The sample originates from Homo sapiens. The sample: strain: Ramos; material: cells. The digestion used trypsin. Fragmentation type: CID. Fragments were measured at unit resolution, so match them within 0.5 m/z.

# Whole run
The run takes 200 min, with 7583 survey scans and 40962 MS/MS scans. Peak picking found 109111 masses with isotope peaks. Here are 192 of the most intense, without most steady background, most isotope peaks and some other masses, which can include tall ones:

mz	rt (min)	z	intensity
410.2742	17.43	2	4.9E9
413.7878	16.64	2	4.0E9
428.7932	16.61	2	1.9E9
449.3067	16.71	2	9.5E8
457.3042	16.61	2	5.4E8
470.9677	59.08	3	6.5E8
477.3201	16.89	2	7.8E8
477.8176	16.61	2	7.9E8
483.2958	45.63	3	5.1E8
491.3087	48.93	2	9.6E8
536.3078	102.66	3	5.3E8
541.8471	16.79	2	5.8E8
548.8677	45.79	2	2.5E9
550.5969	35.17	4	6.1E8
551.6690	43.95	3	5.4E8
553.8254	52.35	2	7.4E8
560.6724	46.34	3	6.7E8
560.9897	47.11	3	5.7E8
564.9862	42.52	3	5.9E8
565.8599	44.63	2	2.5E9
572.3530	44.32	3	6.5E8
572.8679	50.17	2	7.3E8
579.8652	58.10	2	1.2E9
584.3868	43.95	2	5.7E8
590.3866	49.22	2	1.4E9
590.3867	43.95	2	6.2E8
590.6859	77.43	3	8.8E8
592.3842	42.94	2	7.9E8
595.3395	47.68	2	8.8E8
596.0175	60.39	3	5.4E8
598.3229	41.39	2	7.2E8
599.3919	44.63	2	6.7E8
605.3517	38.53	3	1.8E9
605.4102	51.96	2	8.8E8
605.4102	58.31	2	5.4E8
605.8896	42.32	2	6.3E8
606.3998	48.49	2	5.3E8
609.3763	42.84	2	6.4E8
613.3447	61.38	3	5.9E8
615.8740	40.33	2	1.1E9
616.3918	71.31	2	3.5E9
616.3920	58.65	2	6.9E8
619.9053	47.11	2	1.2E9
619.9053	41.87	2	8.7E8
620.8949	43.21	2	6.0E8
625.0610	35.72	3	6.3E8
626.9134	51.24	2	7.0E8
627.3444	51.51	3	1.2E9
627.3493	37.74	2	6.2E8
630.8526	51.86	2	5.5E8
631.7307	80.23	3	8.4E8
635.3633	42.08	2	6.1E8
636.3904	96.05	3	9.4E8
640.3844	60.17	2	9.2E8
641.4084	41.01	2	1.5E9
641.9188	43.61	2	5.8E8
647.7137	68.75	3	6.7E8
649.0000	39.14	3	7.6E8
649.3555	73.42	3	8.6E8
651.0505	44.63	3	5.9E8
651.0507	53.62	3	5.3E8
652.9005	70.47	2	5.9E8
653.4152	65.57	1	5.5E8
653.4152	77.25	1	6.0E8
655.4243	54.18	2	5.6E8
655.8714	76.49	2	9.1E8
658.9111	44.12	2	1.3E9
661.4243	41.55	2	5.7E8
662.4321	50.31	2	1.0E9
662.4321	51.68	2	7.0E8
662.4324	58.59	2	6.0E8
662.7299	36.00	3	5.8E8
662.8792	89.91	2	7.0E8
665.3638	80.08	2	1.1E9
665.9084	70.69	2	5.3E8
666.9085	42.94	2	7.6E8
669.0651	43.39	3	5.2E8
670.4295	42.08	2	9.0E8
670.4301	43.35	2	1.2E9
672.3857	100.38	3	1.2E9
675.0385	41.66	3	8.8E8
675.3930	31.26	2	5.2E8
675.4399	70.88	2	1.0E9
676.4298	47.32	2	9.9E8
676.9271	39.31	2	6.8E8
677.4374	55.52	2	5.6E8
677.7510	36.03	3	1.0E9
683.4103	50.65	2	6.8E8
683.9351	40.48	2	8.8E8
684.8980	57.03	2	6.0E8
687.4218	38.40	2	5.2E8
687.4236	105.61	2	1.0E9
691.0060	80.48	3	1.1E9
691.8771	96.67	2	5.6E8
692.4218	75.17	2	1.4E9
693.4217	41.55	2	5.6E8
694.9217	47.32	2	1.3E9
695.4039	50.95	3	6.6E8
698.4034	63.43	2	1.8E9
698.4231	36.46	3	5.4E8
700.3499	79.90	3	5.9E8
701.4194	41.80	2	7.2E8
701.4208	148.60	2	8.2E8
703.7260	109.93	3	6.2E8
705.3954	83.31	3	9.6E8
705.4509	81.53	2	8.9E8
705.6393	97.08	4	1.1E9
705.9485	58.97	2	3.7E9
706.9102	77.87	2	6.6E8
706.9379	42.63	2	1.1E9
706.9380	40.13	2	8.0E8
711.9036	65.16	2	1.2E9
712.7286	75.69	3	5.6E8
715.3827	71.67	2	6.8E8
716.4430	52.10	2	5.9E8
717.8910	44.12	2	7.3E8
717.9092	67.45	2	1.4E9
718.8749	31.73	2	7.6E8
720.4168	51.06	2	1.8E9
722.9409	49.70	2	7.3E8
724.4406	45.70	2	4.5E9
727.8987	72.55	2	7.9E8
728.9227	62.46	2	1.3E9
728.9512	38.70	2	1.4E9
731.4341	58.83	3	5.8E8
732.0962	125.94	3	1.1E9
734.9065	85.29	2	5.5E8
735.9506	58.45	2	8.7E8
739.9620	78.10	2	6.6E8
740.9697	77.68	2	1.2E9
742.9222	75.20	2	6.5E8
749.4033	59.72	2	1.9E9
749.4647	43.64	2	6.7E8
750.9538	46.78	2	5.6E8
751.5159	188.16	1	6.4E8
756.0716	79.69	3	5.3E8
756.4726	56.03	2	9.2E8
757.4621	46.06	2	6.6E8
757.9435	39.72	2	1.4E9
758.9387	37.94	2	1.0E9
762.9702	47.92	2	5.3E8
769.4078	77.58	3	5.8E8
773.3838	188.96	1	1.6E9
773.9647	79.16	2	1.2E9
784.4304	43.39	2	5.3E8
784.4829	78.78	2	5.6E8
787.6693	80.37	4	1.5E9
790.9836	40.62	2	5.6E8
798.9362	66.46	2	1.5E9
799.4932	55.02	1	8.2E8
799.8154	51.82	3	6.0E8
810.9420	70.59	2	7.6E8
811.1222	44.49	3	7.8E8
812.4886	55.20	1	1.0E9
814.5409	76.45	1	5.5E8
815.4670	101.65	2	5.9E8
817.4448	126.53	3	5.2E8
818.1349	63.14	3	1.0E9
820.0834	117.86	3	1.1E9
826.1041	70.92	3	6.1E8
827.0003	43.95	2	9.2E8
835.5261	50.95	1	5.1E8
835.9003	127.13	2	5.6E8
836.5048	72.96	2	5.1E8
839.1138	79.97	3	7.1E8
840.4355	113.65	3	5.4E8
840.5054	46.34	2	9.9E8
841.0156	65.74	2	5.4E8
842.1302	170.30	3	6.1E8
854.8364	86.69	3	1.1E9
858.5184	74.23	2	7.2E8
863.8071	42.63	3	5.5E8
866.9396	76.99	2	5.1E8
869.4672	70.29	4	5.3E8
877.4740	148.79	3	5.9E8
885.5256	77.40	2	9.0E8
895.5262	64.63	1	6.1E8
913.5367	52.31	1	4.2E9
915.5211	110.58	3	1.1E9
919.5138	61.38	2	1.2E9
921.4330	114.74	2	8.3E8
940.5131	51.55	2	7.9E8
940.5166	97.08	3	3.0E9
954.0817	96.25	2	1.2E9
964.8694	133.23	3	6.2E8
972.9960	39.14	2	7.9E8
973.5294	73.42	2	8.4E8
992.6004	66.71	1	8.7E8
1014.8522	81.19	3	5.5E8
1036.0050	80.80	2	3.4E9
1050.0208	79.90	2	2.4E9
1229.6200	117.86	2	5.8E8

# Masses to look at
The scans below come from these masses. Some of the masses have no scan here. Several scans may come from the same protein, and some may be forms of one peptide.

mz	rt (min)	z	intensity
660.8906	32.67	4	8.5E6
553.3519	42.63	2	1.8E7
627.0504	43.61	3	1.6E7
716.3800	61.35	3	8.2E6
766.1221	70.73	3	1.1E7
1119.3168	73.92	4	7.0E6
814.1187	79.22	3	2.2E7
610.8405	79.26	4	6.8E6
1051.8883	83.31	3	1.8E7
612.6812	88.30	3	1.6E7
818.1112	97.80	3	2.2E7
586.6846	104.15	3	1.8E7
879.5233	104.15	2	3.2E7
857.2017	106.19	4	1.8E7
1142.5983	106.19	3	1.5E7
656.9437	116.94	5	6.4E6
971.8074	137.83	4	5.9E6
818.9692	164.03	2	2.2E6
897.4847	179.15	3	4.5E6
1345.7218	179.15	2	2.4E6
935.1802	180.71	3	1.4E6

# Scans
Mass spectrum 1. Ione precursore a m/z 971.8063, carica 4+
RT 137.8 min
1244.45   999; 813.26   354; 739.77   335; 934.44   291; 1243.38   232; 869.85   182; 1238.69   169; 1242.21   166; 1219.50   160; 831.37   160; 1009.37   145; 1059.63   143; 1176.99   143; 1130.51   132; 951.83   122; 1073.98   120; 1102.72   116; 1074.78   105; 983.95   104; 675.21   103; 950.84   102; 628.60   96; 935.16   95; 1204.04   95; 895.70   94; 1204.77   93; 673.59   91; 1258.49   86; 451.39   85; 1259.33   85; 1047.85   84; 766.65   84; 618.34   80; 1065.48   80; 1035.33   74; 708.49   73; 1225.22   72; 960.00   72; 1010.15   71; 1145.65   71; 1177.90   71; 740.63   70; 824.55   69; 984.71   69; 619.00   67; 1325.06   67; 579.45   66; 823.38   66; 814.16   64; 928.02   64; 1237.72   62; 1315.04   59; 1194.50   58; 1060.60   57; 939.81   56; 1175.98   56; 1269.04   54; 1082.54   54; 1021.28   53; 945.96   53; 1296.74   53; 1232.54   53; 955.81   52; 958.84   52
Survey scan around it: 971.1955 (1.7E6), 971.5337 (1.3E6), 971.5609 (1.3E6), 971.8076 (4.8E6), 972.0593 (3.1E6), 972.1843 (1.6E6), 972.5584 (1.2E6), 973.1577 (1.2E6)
Leading candidate: [TMTpro]-K[TMTpro]LQQELEFLEVQ[Deamidated]EEYIK[TMTpro]DEQK[TMTpro]
P(correct): 0.60
Competing matches: [TMTpro]-K[TMTpro]LQQELEFLEVQEEYIK[TMTpro]DEQK[TMTpro] at M+1, probability 0.15; [TMTpro]-K[TMTpro]LQ[Deamidated]QELEFLEVQEEYIK[TMTpro]DEQK[TMTpro], probability 0.10; [TMTpro]-K[TMTpro]LQQ[Deamidated]ELEFLEVQEEYIK[TMTpro]DEQK[TMTpro], probability 0.05
From: 26S proteasome regulatory subunit 6B (PSMC4, P43686)
Labelled peaks for the leading candidate: 451.39 -> y1, 579.45 -> y2, 618.34 -> b5^2, 628.60 -> y5^2, 673.59 -> y11^3, 675.21 -> b6^2, 708.49 -> y3, 739.77 -> b7^2, 766.65 -> y7^2, 813.26 -> b8^2, 823.38 -> y4, 869.85 -> b9^2, 895.70 -> y9^2, 934.44 -> b10^2, 960.00 -> y10^2, 983.95 -> b11^2, 1009.37 -> y11^2, 1073.98 -> y12^2, 1102.72 -> b19^3, 1130.51 -> y13^2, 1176.99 -> b14^2, 1204.04 -> y14^2, 1237.72 -> y5-H2O, 1238.69 -> y5-NH3, 1258.49 -> b15^2

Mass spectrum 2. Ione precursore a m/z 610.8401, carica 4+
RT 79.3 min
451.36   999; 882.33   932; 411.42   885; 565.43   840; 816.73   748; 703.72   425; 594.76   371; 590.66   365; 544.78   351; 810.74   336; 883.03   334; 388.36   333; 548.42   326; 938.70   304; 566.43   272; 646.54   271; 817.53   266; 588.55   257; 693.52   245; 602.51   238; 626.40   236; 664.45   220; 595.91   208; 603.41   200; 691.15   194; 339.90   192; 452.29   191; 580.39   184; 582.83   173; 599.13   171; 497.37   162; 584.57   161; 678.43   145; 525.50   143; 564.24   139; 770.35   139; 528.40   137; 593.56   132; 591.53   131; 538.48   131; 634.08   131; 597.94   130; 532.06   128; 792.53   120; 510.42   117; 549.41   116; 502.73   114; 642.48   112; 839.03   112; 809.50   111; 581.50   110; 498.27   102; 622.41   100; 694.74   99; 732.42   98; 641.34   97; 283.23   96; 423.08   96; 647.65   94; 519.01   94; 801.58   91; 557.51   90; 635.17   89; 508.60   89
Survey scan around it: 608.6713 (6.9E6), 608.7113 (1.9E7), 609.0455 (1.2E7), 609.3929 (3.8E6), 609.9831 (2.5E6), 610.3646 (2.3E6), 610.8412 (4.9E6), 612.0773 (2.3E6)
Leading candidate: M[Oxidation]QLK[TMTpro]PMEINPEMLNK[TMTpro]
P(correct): 0.85
Competing matches: MQLK[TMTpro]PM[Oxidation]EINPEMLNK[TMTpro], probability 0.15
These differ only in where the modification sits.
From: Ubiquitin carboxyl-terminal hydrolase isozyme L1 (UCHL1, P09936)
Labelled peaks for the leading candidate: 411.42 -> b4^2, 451.36 -> y1, 452.29 -> y1+i, 525.50 -> b6^2, 565.43 -> y2, 566.43 -> y2+i, 646.54 -> b8^2, 678.43 -> y3, 703.72 -> b9^2, 792.53 -> y4-NH3, 809.50 -> y4, 810.74 -> y11^2, 816.73 -> b11^2, 882.33 -> b12^2, 938.70 -> y5 or b13^2

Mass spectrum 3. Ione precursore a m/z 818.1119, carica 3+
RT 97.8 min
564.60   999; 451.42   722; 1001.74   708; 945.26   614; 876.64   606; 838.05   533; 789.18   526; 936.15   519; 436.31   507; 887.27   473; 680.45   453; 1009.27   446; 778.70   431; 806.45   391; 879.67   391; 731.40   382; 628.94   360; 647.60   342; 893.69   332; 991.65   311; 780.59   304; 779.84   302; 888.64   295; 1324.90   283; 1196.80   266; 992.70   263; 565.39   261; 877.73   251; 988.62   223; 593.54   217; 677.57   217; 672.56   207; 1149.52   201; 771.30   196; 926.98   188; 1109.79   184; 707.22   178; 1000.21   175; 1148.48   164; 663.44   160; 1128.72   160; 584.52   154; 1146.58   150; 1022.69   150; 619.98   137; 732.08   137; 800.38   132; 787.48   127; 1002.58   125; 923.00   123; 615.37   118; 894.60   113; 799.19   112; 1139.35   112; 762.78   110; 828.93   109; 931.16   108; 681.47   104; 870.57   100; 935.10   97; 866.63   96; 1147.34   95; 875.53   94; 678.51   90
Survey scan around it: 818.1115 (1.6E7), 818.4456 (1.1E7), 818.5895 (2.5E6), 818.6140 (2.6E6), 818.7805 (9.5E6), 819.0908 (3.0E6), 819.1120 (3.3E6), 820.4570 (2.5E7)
Leading candidate: [TMTpro]-MPFPVN[Deamidated]HGASSEDTLLK[TMTpro]
P(correct): 0.98
From: Ubiquitin carboxyl-terminal hydrolase isozyme L1 (UCHL1, P09936)
Labelled peaks: 436.31 -> b1, 451.42 -> y1, 564.60 -> y2, 584.52 -> b8-H2O^2, 593.54 -> b8^2, 619.98 -> b9-H2O^2, 628.94 -> b9^2, 672.56 -> b10^2, 677.57 -> y3, 678.51 -> y3+i, 680.45 -> b3, 681.47 -> b3+i, 707.22 -> b11-H2O^2, 731.40 -> y11^2, 778.70 -> y4, 780.59 -> b12^2, 789.18 -> y12^2, 838.05 -> b13^2, 876.64 -> b5, 877.73 -> b5+i, 879.67 -> b14-H2O^2, 887.27 -> y14^2, 888.64 -> b14^2, 893.69 -> y5, 894.60 -> y5+i, 936.15 -> b15-H2O^2, 945.26 -> b15^2, 991.65 -> b6, 1001.74 -> b16^2, 1009.27 -> y16^2, 1022.69 -> y6, 1109.79 -> y7, 1128.72 -> b7, 1196.80 -> y8, 1324.90 -> y10

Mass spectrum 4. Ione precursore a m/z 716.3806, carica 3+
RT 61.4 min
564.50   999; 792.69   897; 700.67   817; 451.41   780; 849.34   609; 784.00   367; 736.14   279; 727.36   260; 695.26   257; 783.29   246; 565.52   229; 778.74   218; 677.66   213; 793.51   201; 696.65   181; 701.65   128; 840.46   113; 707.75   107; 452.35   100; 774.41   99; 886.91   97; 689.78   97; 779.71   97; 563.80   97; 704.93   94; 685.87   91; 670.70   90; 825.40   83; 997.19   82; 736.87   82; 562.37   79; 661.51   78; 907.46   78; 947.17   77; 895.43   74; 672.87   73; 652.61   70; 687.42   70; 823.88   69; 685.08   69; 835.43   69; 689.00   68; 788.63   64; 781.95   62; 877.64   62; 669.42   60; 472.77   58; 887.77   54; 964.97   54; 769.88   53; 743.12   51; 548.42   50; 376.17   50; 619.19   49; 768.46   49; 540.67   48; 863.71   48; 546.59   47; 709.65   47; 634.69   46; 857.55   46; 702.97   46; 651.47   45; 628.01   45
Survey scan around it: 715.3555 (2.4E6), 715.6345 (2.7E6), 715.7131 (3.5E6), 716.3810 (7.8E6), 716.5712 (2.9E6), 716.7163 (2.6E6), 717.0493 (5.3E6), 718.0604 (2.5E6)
Compared with scan 3, this peptide measures about 305.19 Da lighter. Shared peaks include scan 3's y1, y2, y3, y4 and y14^2. Shifted by that mass, divided by the ion's charge: scan 3's b12^2 to 628.01, b14^2 to 736.14, b15^2 to 792.69, b16^2 to 849.34.
Leading candidate: MPFPVNHGASSEDTLLK[TMTpro]
P(correct): 0.99
From: Ubiquitin carboxyl-terminal hydrolase isozyme L1 (UCHL1, P09936)
Labelled peaks: 376.17 -> b3, 451.41 -> y1, 452.35 -> y1+i, 564.50 -> y2, 565.52 -> y2+i, 628.01 -> b12^2, 669.42 -> b6-NH3, 677.66 -> y3, 736.14 -> b14^2, 778.74 -> y4, 779.71 -> y4+i, 788.63 -> y12^2, 792.69 -> b15^2, 849.34 -> b16^2, 886.91 -> y14^2

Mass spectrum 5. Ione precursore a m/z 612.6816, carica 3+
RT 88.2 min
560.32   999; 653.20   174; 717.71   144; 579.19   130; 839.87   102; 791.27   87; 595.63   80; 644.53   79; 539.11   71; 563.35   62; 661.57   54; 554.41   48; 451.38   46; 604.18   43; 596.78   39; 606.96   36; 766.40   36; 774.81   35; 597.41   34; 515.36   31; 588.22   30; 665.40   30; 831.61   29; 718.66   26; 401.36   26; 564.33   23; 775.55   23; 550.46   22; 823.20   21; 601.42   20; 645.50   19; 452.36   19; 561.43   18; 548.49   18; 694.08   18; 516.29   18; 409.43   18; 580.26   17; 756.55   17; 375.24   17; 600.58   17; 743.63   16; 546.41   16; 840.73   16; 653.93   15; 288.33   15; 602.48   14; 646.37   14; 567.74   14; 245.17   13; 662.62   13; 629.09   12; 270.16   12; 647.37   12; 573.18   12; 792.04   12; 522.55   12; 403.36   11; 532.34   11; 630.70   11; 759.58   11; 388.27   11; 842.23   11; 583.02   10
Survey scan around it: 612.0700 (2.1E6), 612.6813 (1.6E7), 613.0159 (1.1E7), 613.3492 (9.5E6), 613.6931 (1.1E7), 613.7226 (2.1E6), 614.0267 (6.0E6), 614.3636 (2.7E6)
Leading candidate: TGPFEDLK[TMTpro]ENLIR
P(correct): 0.99
From: Tyrosine-protein kinase SYK (SYK, P43405)
Labelled peaks: 401.36 -> y3, 515.36 -> y4, 539.11 -> y6^2, 560.32 -> y11^3, 579.19 -> y12^3, 595.63 -> y7^2, 653.20 -> y8^2, 661.57 -> b9^2, 717.71 -> y9^2, 791.27 -> y10^2, 831.61 -> b12^2, 839.87 -> y11^2

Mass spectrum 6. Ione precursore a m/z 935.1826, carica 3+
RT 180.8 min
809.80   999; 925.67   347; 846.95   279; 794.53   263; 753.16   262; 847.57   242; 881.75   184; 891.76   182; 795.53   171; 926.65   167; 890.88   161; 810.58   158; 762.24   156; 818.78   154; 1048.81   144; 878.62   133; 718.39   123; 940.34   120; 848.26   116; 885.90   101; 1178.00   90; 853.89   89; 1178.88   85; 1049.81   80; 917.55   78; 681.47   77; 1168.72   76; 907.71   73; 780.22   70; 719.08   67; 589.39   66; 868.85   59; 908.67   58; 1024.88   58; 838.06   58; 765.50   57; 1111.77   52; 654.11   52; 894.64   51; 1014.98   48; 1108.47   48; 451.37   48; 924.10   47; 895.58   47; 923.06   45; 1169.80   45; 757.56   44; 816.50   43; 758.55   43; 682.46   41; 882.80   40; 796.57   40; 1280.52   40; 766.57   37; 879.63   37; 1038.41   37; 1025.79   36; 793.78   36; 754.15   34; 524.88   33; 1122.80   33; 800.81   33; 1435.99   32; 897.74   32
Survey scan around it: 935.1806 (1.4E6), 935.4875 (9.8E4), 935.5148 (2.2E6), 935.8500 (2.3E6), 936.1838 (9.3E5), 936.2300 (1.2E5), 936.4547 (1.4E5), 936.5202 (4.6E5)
Leading candidate: [TMTpro]-FVDVLGLEEESLGSVPAPAC[Carbamidomethyl]ALLL
P(correct): 0.90
From: Ubiquitin carboxyl-terminal hydrolase isozyme L1 (UCHL1, P09936)
Labelled peaks: 589.39 -> y5, 757.56 -> y7, 762.24 -> b11^2, 765.50 -> b4, 809.80 -> b12-H2O^2, 818.78 -> b12^2, 846.95 -> b13^2, 878.62 -> b5, 879.63 -> b5+i, 881.75 -> b14-H2O^2, 890.88 -> b14^2, 925.67 -> y9, 926.65 -> y9+i, 940.34 -> b15^2, 1048.81 -> b7, 1049.81 -> b7+i, 1108.47 -> b19^2, 1111.77 -> y11, 1168.72 -> y12, 1169.80 -> y12+i, 1178.00 -> b8, 1178.88 -> b8+i, 1280.52 -> b22^2, 1435.99 -> b10

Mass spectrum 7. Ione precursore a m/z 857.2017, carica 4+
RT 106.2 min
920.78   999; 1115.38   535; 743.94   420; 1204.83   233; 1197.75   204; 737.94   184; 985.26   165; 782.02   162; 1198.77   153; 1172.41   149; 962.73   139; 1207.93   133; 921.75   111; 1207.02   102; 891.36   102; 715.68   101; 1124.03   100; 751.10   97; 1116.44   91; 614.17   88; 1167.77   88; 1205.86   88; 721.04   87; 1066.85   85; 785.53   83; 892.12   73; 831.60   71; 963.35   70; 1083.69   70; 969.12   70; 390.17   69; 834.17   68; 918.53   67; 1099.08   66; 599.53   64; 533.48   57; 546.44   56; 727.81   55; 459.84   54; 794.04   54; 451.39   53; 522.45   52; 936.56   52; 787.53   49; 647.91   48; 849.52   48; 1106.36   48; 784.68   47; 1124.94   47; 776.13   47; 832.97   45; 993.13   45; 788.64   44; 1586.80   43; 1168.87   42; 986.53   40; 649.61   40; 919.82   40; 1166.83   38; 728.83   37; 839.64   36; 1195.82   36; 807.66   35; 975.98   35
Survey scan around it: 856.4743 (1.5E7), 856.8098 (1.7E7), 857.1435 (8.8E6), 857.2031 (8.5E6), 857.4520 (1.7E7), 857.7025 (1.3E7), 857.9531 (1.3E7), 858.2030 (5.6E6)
Leading candidate: [TMTpro]-QESTVSFNPYEPELAPWAADK[TMTpro]GPQR
P(correct): 0.90
From: Tyrosine-protein kinase SYK (SYK, P43405)
Labelled peaks: 614.17 -> y14^3, 715.68 -> y10^2, 737.94 -> y17-H2O^3, 743.94 -> y17^3, 751.10 -> y11^2, 782.02 -> y18^3, 807.66 -> y12^2, 849.52 -> b5, 918.53 -> b6-H2O, 920.78 -> y14^2, 936.56 -> b6, 985.26 -> y15^2, 986.53 -> y6-H2O, 1066.85 -> y16^2, 1083.69 -> b7, 1115.38 -> y17^2, 1172.41 -> y18^2, 1197.75 -> b8, 1198.77 -> b8+i, 1586.80 -> b11

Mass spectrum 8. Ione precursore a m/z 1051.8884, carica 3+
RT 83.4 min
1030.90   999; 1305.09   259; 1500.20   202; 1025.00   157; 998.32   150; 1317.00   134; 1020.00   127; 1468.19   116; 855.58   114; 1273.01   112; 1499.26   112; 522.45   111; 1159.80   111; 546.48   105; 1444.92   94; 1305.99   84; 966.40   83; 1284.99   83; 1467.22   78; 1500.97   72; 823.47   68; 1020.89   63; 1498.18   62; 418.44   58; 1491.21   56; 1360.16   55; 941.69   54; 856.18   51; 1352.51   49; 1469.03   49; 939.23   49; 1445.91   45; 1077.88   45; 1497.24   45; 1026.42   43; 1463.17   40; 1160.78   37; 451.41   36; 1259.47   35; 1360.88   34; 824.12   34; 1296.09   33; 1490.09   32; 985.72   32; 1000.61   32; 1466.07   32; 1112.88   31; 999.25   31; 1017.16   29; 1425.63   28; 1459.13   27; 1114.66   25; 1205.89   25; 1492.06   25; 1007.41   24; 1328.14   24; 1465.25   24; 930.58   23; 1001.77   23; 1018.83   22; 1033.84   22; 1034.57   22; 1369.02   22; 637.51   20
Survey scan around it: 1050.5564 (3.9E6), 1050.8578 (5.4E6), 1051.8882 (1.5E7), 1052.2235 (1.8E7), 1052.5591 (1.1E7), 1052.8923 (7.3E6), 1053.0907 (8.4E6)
Leading candidate: [TMTpro]-LQPTWNDLGDK[TMTpro]YNSM[Oxidation]EDAK[TMTpro]
P(correct): 0.99
From: Thioredoxin domain-containing protein 5 (TXNDC5, Q8NBS9)
Labelled peaks: 418.44 -> b1, 451.41 -> y1, 522.45 -> y2, 546.48 -> b2, 637.51 -> y3, 855.58 -> y9^2, 930.58 -> b5, 939.23 -> b11^2, 941.69 -> y11^2, 998.32 -> y12^2, 1000.61 -> y6, 1001.77 -> y6+i, 1077.88 -> b13^2, 1114.66 -> y7, 1159.80 -> b7, 1160.78 -> b7+i, 1205.89 -> y15^2, 1259.47 -> b16^2, 1273.01 -> b8, 1305.09 -> y17^2, 1317.00 -> b17^2, 1352.51 -> b18^2, 1369.02 -> y18^2, 1444.92 -> b10, 1445.91 -> b10+i

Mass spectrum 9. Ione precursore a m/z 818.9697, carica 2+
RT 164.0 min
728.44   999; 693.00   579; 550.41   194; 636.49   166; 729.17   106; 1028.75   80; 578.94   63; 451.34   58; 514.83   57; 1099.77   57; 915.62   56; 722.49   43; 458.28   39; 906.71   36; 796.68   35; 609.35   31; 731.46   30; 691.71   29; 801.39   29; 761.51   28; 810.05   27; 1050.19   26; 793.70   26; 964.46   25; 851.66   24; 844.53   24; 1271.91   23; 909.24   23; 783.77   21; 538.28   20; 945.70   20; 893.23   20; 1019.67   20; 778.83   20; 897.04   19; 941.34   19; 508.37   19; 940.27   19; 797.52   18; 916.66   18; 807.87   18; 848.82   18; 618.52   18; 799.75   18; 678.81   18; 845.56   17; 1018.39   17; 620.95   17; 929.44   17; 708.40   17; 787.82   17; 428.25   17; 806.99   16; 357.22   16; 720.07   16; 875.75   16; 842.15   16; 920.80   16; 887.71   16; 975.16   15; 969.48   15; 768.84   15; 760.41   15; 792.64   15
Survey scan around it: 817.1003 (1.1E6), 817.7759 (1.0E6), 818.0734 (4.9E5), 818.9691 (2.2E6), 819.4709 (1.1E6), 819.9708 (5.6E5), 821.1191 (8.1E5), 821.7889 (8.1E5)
Leading candidate: [TMTpro]-GQGAILALAGDLAY
P(correct): 0.90
From: Lck-interacting transmembrane adapter 1 (LIME1, Q9H400)
Labelled peaks: 538.28 -> y5, 609.35 -> y6, 722.49 -> y7, 731.46 -> b5, 810.05 -> parent-H2O^2, 844.53 -> b6, 906.71 -> y9, 915.62 -> b7, 916.66 -> b7+i, 1028.75 -> b8, 1099.77 -> b9, 1271.91 -> b11

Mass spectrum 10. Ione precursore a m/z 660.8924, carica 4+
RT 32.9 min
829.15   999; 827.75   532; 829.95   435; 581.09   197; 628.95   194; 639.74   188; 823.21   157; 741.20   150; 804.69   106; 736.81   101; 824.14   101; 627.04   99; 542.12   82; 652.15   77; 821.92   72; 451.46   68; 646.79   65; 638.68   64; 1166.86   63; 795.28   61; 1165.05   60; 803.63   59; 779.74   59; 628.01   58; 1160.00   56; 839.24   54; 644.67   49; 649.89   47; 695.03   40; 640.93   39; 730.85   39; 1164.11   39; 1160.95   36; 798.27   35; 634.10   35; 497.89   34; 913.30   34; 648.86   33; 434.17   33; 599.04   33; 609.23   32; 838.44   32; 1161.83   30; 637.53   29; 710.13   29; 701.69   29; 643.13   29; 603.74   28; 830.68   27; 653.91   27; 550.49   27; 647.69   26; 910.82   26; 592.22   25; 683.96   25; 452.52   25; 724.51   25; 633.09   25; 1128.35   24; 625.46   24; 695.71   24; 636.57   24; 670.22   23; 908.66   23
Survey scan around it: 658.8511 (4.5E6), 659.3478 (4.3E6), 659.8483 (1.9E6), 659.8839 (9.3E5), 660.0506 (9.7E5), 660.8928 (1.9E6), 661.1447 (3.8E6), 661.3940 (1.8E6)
Leading candidate: [TMTpro]-EK[TMTpro]QEEIDNYK[TMTpro]K[TMTpro]
P(correct): 0.99
From: ELKS/Rab6-interacting/CAST family member 1 (ERC1, Q8IUD2)
Labelled peaks: 451.46 -> y1, 452.52 -> y1+i, 581.09 -> y4^2, 627.04 -> b5^2, 695.03 -> y6^2, 736.81 -> y10^3, 741.20 -> b7^2

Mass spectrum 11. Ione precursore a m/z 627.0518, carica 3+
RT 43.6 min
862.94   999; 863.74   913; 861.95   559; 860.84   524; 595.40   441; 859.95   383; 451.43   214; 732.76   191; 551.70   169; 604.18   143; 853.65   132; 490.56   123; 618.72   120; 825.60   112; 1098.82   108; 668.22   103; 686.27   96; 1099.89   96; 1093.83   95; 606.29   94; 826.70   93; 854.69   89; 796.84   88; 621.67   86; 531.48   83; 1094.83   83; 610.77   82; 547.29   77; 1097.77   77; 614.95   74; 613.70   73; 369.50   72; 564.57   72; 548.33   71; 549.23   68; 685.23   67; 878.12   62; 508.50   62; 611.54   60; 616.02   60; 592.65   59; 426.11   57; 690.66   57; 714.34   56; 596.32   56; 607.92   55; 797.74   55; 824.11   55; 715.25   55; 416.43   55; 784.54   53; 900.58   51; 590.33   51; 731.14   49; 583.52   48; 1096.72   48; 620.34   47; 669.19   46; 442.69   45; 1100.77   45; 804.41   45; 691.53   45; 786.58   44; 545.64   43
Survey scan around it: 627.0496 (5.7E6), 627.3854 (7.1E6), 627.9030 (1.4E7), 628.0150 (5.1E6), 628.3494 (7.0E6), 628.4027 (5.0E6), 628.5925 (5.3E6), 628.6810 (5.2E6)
Leading candidate: [TMTpro]-K[TMTpro]IENLQEQLR
P(correct): 0.50
From: ELKS/Rab6-interacting/CAST family member 1 (ERC1, Q8IUD2) (or a close relative), if the peptide is right
Labelled peaks: 416.43 -> y3, 490.56 -> b3^2, 604.18 -> b5^2, 668.22 -> b6^2, 732.76 -> b7^2, 786.58 -> y6, 796.84 -> b8^2, 900.58 -> y7, 1093.83 -> b4, 1094.83 -> b4+i

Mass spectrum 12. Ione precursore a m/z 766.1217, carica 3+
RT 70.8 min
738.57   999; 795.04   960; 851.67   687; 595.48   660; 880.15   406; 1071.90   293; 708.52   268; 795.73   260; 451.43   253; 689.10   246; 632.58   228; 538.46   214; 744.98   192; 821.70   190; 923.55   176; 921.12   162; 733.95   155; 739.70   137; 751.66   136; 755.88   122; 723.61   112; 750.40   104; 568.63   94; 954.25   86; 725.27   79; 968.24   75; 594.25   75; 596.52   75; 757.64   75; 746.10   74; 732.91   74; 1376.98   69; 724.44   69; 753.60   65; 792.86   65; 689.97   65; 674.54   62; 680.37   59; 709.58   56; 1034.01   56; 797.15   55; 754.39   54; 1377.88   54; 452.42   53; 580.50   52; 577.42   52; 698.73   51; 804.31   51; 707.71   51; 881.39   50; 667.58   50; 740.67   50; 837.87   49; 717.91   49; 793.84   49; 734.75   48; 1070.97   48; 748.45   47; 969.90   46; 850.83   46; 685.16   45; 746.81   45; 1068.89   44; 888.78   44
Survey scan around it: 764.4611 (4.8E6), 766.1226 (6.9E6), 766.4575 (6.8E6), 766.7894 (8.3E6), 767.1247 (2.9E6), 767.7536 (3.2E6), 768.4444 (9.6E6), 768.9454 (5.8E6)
Leading candidate: [TMTpro]-ISREESEQIVLIGSK[TMTpro]
P(correct): 0.99
From: Tyrosine-protein kinase SYK (SYK, P43405)
Labelled peaks: 451.43 -> y1, 452.42 -> y1+i, 538.46 -> y2, 568.63 -> b7^2, 577.42 -> y3-H2O, 595.48 -> y3, 596.52 -> y3+i, 632.58 -> b8^2, 689.10 -> b9^2, 708.52 -> y4, 709.58 -> y4+i, 738.57 -> b10^2, 744.98 -> y11-H2O^2, 795.04 -> b11^2, 821.70 -> y5, 851.67 -> b12^2, 880.15 -> b13^2, 923.55 -> b14^2

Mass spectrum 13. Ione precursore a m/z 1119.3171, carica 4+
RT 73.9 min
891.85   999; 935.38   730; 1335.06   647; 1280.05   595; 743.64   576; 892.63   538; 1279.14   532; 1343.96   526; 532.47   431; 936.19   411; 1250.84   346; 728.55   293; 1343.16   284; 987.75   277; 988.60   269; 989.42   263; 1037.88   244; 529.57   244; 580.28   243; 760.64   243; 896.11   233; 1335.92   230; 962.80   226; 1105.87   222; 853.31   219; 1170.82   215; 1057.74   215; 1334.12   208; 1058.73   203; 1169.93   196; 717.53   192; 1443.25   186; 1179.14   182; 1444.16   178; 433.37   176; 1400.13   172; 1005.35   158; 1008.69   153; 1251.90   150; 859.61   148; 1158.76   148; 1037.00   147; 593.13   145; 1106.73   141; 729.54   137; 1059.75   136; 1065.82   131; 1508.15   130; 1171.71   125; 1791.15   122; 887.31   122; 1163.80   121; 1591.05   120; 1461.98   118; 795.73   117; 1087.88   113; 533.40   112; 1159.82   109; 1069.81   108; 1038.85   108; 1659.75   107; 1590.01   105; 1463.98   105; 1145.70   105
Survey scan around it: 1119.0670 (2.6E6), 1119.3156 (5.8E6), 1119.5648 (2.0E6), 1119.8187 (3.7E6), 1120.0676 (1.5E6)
Leading candidate: [TMTpro]-QVPVMQGTGMQGASIQGGSQPGGFSPGQNQVTPQDHEK[TMTpro] at M+1
P(correct): 0.35
Competing matches: [TMTpro]-QVPVMQGTGMQGASIQGGSQPGGFSPGQN[Deamidated]QVTPQDHEK[TMTpro], probability 0.20; [TMTpro]-QVPVMQGTGMQGASIQGGSQPGGFSPGQNQVTPQ[Deamidated]DHEK[TMTpro], probability 0.10; [TMTpro]-QVPVMQGTGMQGASIQGGSQPGGFSPGQ[Deamidated]NQVTPQDHEK[TMTpro], probability 0.10
From: Cleavage stimulation factor subunit 2 (CSTF2, P33240), if the peptide is right
Labelled peaks for the leading candidate: 433.37 -> b1, 529.57 -> y6^2, 532.47 -> b2, 533.40 -> b2+i, 580.28 -> y2 or y7^2, 717.53 -> y3, 728.55 -> b4, 729.54 -> b4+i, 859.61 -> b5, 891.85 -> y13^2, 935.38 -> y14^2, 987.75 -> b6, 1008.69 -> y15^2, 1057.74 -> y6, 1065.82 -> y17^2, 1145.70 -> b8, 1158.76 -> y7, 1159.82 -> y7+i, 1163.80 -> b21-H2O^2, 1461.98 -> b11, 1590.01 -> b13, 1591.05 -> b13+i

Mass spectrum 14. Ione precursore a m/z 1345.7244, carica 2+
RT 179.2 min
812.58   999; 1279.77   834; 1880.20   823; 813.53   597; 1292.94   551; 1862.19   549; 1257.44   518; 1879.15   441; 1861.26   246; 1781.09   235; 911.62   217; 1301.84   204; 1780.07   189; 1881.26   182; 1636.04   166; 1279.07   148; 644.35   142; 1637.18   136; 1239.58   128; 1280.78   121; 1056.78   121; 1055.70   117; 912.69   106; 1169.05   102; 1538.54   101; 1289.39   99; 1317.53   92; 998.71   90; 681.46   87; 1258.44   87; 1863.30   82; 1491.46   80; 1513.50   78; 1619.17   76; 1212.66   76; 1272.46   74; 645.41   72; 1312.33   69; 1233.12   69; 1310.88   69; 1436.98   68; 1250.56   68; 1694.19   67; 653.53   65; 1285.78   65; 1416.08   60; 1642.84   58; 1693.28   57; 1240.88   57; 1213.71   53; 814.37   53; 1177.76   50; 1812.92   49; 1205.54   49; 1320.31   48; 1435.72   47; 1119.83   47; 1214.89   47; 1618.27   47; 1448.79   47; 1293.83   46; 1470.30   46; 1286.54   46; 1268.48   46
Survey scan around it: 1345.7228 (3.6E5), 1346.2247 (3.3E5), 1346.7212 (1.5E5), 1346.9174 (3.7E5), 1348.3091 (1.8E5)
Against scan 6, the neutral mass is about 113.09 Da lighter. Recurring here: scan 6's b8. Shifted by that mass: scan 6's y7 to 644.35 (y6 here), y9 to 812.58 (y8 here), y11 to 998.71 (y10 here), y12 to 1055.70 (y11 here).
Leading candidate: [TMTpro]-FVDVLGLEEESLGSVPAPAC[Carbamidomethyl]ALL
P(correct): 0.90
From: Ubiquitin carboxyl-terminal hydrolase isozyme L1 (UCHL1, P09936)
Labelled peaks: 644.35 -> y6, 645.41 -> y6+i, 812.58 -> y8, 813.53 -> y8+i, 911.62 -> y9, 912.69 -> y9+i, 998.71 -> y10, 1055.70 -> y11, 1177.76 -> b8, 1636.04 -> b12, 1637.18 -> b12+i, 1642.84 -> y16, 1780.07 -> b14, 1781.09 -> b14+i, 1812.92 -> y18, 1861.26 -> b15-H2O, 1879.15 -> b15

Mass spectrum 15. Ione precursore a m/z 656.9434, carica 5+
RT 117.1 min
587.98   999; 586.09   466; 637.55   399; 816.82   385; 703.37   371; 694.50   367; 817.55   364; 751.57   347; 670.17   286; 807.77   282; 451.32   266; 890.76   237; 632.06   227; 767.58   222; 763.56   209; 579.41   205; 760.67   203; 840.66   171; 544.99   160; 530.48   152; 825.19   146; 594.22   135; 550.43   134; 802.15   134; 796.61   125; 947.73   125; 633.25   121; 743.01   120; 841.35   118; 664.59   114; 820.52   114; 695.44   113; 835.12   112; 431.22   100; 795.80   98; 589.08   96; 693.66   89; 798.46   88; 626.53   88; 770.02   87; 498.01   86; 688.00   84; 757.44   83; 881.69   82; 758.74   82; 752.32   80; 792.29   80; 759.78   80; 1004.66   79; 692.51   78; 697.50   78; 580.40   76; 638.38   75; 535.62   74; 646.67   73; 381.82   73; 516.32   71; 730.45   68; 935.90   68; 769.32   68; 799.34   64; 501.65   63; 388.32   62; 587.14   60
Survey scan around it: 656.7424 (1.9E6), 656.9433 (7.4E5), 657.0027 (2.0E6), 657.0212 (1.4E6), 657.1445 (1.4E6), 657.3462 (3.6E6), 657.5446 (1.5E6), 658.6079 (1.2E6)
Leading candidate: VDDK[TMTpro]VNFHFILFNNVDGHLYELDGR
P(correct): 0.99
From: Ubiquitin carboxyl-terminal hydrolase isozyme L1 (UCHL1, P09936)
Labelled peaks: 381.82 -> b4^2, 431.22 -> b5^2, 530.48 -> y9^2, 587.98 -> y10^2 or y15^3, 637.55 -> y11^2, 694.50 -> y12^2, 703.37 -> b15^3, 751.57 -> y13^2, 752.32 -> y6, 760.67 -> b10^2 or b17^3, 816.82 -> b11^2, 825.19 -> y14^2, 840.66 -> y21^3, 881.69 -> y15^2 or b12-H2O^2, 890.76 -> b12^2, 947.73 -> b13^2, 1004.66 -> b14^2

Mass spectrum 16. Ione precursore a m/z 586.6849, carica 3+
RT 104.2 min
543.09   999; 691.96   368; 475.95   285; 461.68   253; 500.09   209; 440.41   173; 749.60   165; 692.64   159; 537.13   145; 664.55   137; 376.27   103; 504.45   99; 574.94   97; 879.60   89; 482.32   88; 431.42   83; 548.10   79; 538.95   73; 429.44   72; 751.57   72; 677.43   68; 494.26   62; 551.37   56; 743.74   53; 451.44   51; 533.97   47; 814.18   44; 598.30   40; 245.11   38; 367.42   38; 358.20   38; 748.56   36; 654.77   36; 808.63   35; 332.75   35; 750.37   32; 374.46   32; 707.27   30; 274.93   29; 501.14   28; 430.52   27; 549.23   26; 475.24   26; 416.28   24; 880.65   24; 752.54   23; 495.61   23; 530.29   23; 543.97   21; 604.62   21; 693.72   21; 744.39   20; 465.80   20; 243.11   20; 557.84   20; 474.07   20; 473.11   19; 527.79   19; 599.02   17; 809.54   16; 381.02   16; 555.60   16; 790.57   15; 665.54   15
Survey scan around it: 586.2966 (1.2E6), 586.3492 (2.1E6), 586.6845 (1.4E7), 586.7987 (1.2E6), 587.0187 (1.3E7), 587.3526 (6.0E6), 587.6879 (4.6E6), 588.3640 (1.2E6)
Leading candidate: [TMTpro]-FVLSQAK[TMTpro]DEL
P(correct): 0.99
From: Thioredoxin domain-containing protein 5 (TXNDC5, Q8NBS9)
Labelled peaks: 358.20 -> y3-H2O, 376.27 -> y3, 431.42 -> b5-H2O^2 or y5-H2O^2, 440.41 -> y5^2 or b5^2, 475.95 -> b6^2, 504.45 -> y6^2, 551.37 -> b2, 604.62 -> y8^2, 664.55 -> b3, 665.54 -> b3+i, 691.96 -> b7^2, 749.60 -> b8^2, 751.57 -> b4, 752.54 -> b4+i, 808.63 -> y4, 809.54 -> y4+i, 814.18 -> b9^2, 879.60 -> y5 or b5

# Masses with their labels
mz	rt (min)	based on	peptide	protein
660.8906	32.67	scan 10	[TMTpro]-EK[TMTpro]QEEIDNYK[TMTpro]K[TMTpro]	ERC1
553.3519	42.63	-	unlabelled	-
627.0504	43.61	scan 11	[TMTpro]-K[TMTpro]IENLQEQLR (only a guess)	ERC1 (or a close relative), if the peptide is right
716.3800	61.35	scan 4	MPFPVNHGASSEDTLLK[TMTpro]	UCHL1
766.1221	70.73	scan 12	[TMTpro]-ISREESEQIVLIGSK[TMTpro]	SYK
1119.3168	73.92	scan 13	[TMTpro]-QVPVMQGTGMQGASIQGGSQPGGFSPGQNQVTPQDHEK[TMTpro] at M+1 (only a guess)	CSTF2, if the peptide is right
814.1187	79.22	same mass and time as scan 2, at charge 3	M[Oxidation]QLK[TMTpro]PMEINPEMLNK[TMTpro] (site uncertain)	UCHL1
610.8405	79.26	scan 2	M[Oxidation]QLK[TMTpro]PMEINPEMLNK[TMTpro] (site uncertain)	UCHL1
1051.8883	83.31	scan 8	[TMTpro]-LQPTWNDLGDK[TMTpro]YNSM[Oxidation]EDAK[TMTpro]	TXNDC5
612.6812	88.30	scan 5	TGPFEDLK[TMTpro]ENLIR	SYK
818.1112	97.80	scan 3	[TMTpro]-MPFPVN[Deamidated]HGASSEDTLLK[TMTpro]	UCHL1
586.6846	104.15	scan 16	[TMTpro]-FVLSQAK[TMTpro]DEL	TXNDC5
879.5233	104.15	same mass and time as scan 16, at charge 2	[TMTpro]-FVLSQAK[TMTpro]DEL	TXNDC5
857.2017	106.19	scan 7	[TMTpro]-QESTVSFNPYEPELAPWAADK[TMTpro]GPQR	SYK
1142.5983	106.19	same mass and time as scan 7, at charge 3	[TMTpro]-QESTVSFNPYEPELAPWAADK[TMTpro]GPQR	SYK
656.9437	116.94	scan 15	VDDK[TMTpro]VNFHFILFNNVDGHLYELDGR	UCHL1
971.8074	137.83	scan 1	[TMTpro]-K[TMTpro]LQQELEFLEVQ[Deamidated]EEYIK[TMTpro]DEQK[TMTpro] (modification uncertain)	PSMC4
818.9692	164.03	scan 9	[TMTpro]-GQGAILALAGDLAY	LIME1
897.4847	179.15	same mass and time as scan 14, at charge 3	[TMTpro]-FVDVLGLEEESLGSVPAPAC[Carbamidomethyl]ALL	UCHL1
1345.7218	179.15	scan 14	[TMTpro]-FVDVLGLEEESLGSVPAPAC[Carbamidomethyl]ALL	UCHL1
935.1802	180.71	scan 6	[TMTpro]-FVDVLGLEEESLGSVPAPAC[Carbamidomethyl]ALLL	UCHL1

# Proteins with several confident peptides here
- Scans 2, 3, 4, 6, 14 and 15: 5 peptides of Ubiquitin carboxyl-terminal hydrolase isozyme L1 (UCHL1, P09936). These scans cover residues 1-15, 28-51 and 154-195 of its 223 residues.
- Scans 5, 7 and 12: 3 peptides of Tyrosine-protein kinase SYK (SYK, P43405). These scans cover residues 117-129, 173-187 and 314-338 of its 635 residues.
- Scans 8 and 16: 2 peptides of Thioredoxin domain-containing protein 5 (TXNDC5, Q8NBS9). These scans cover residues 95-113 and 423-432 of its 432 residues.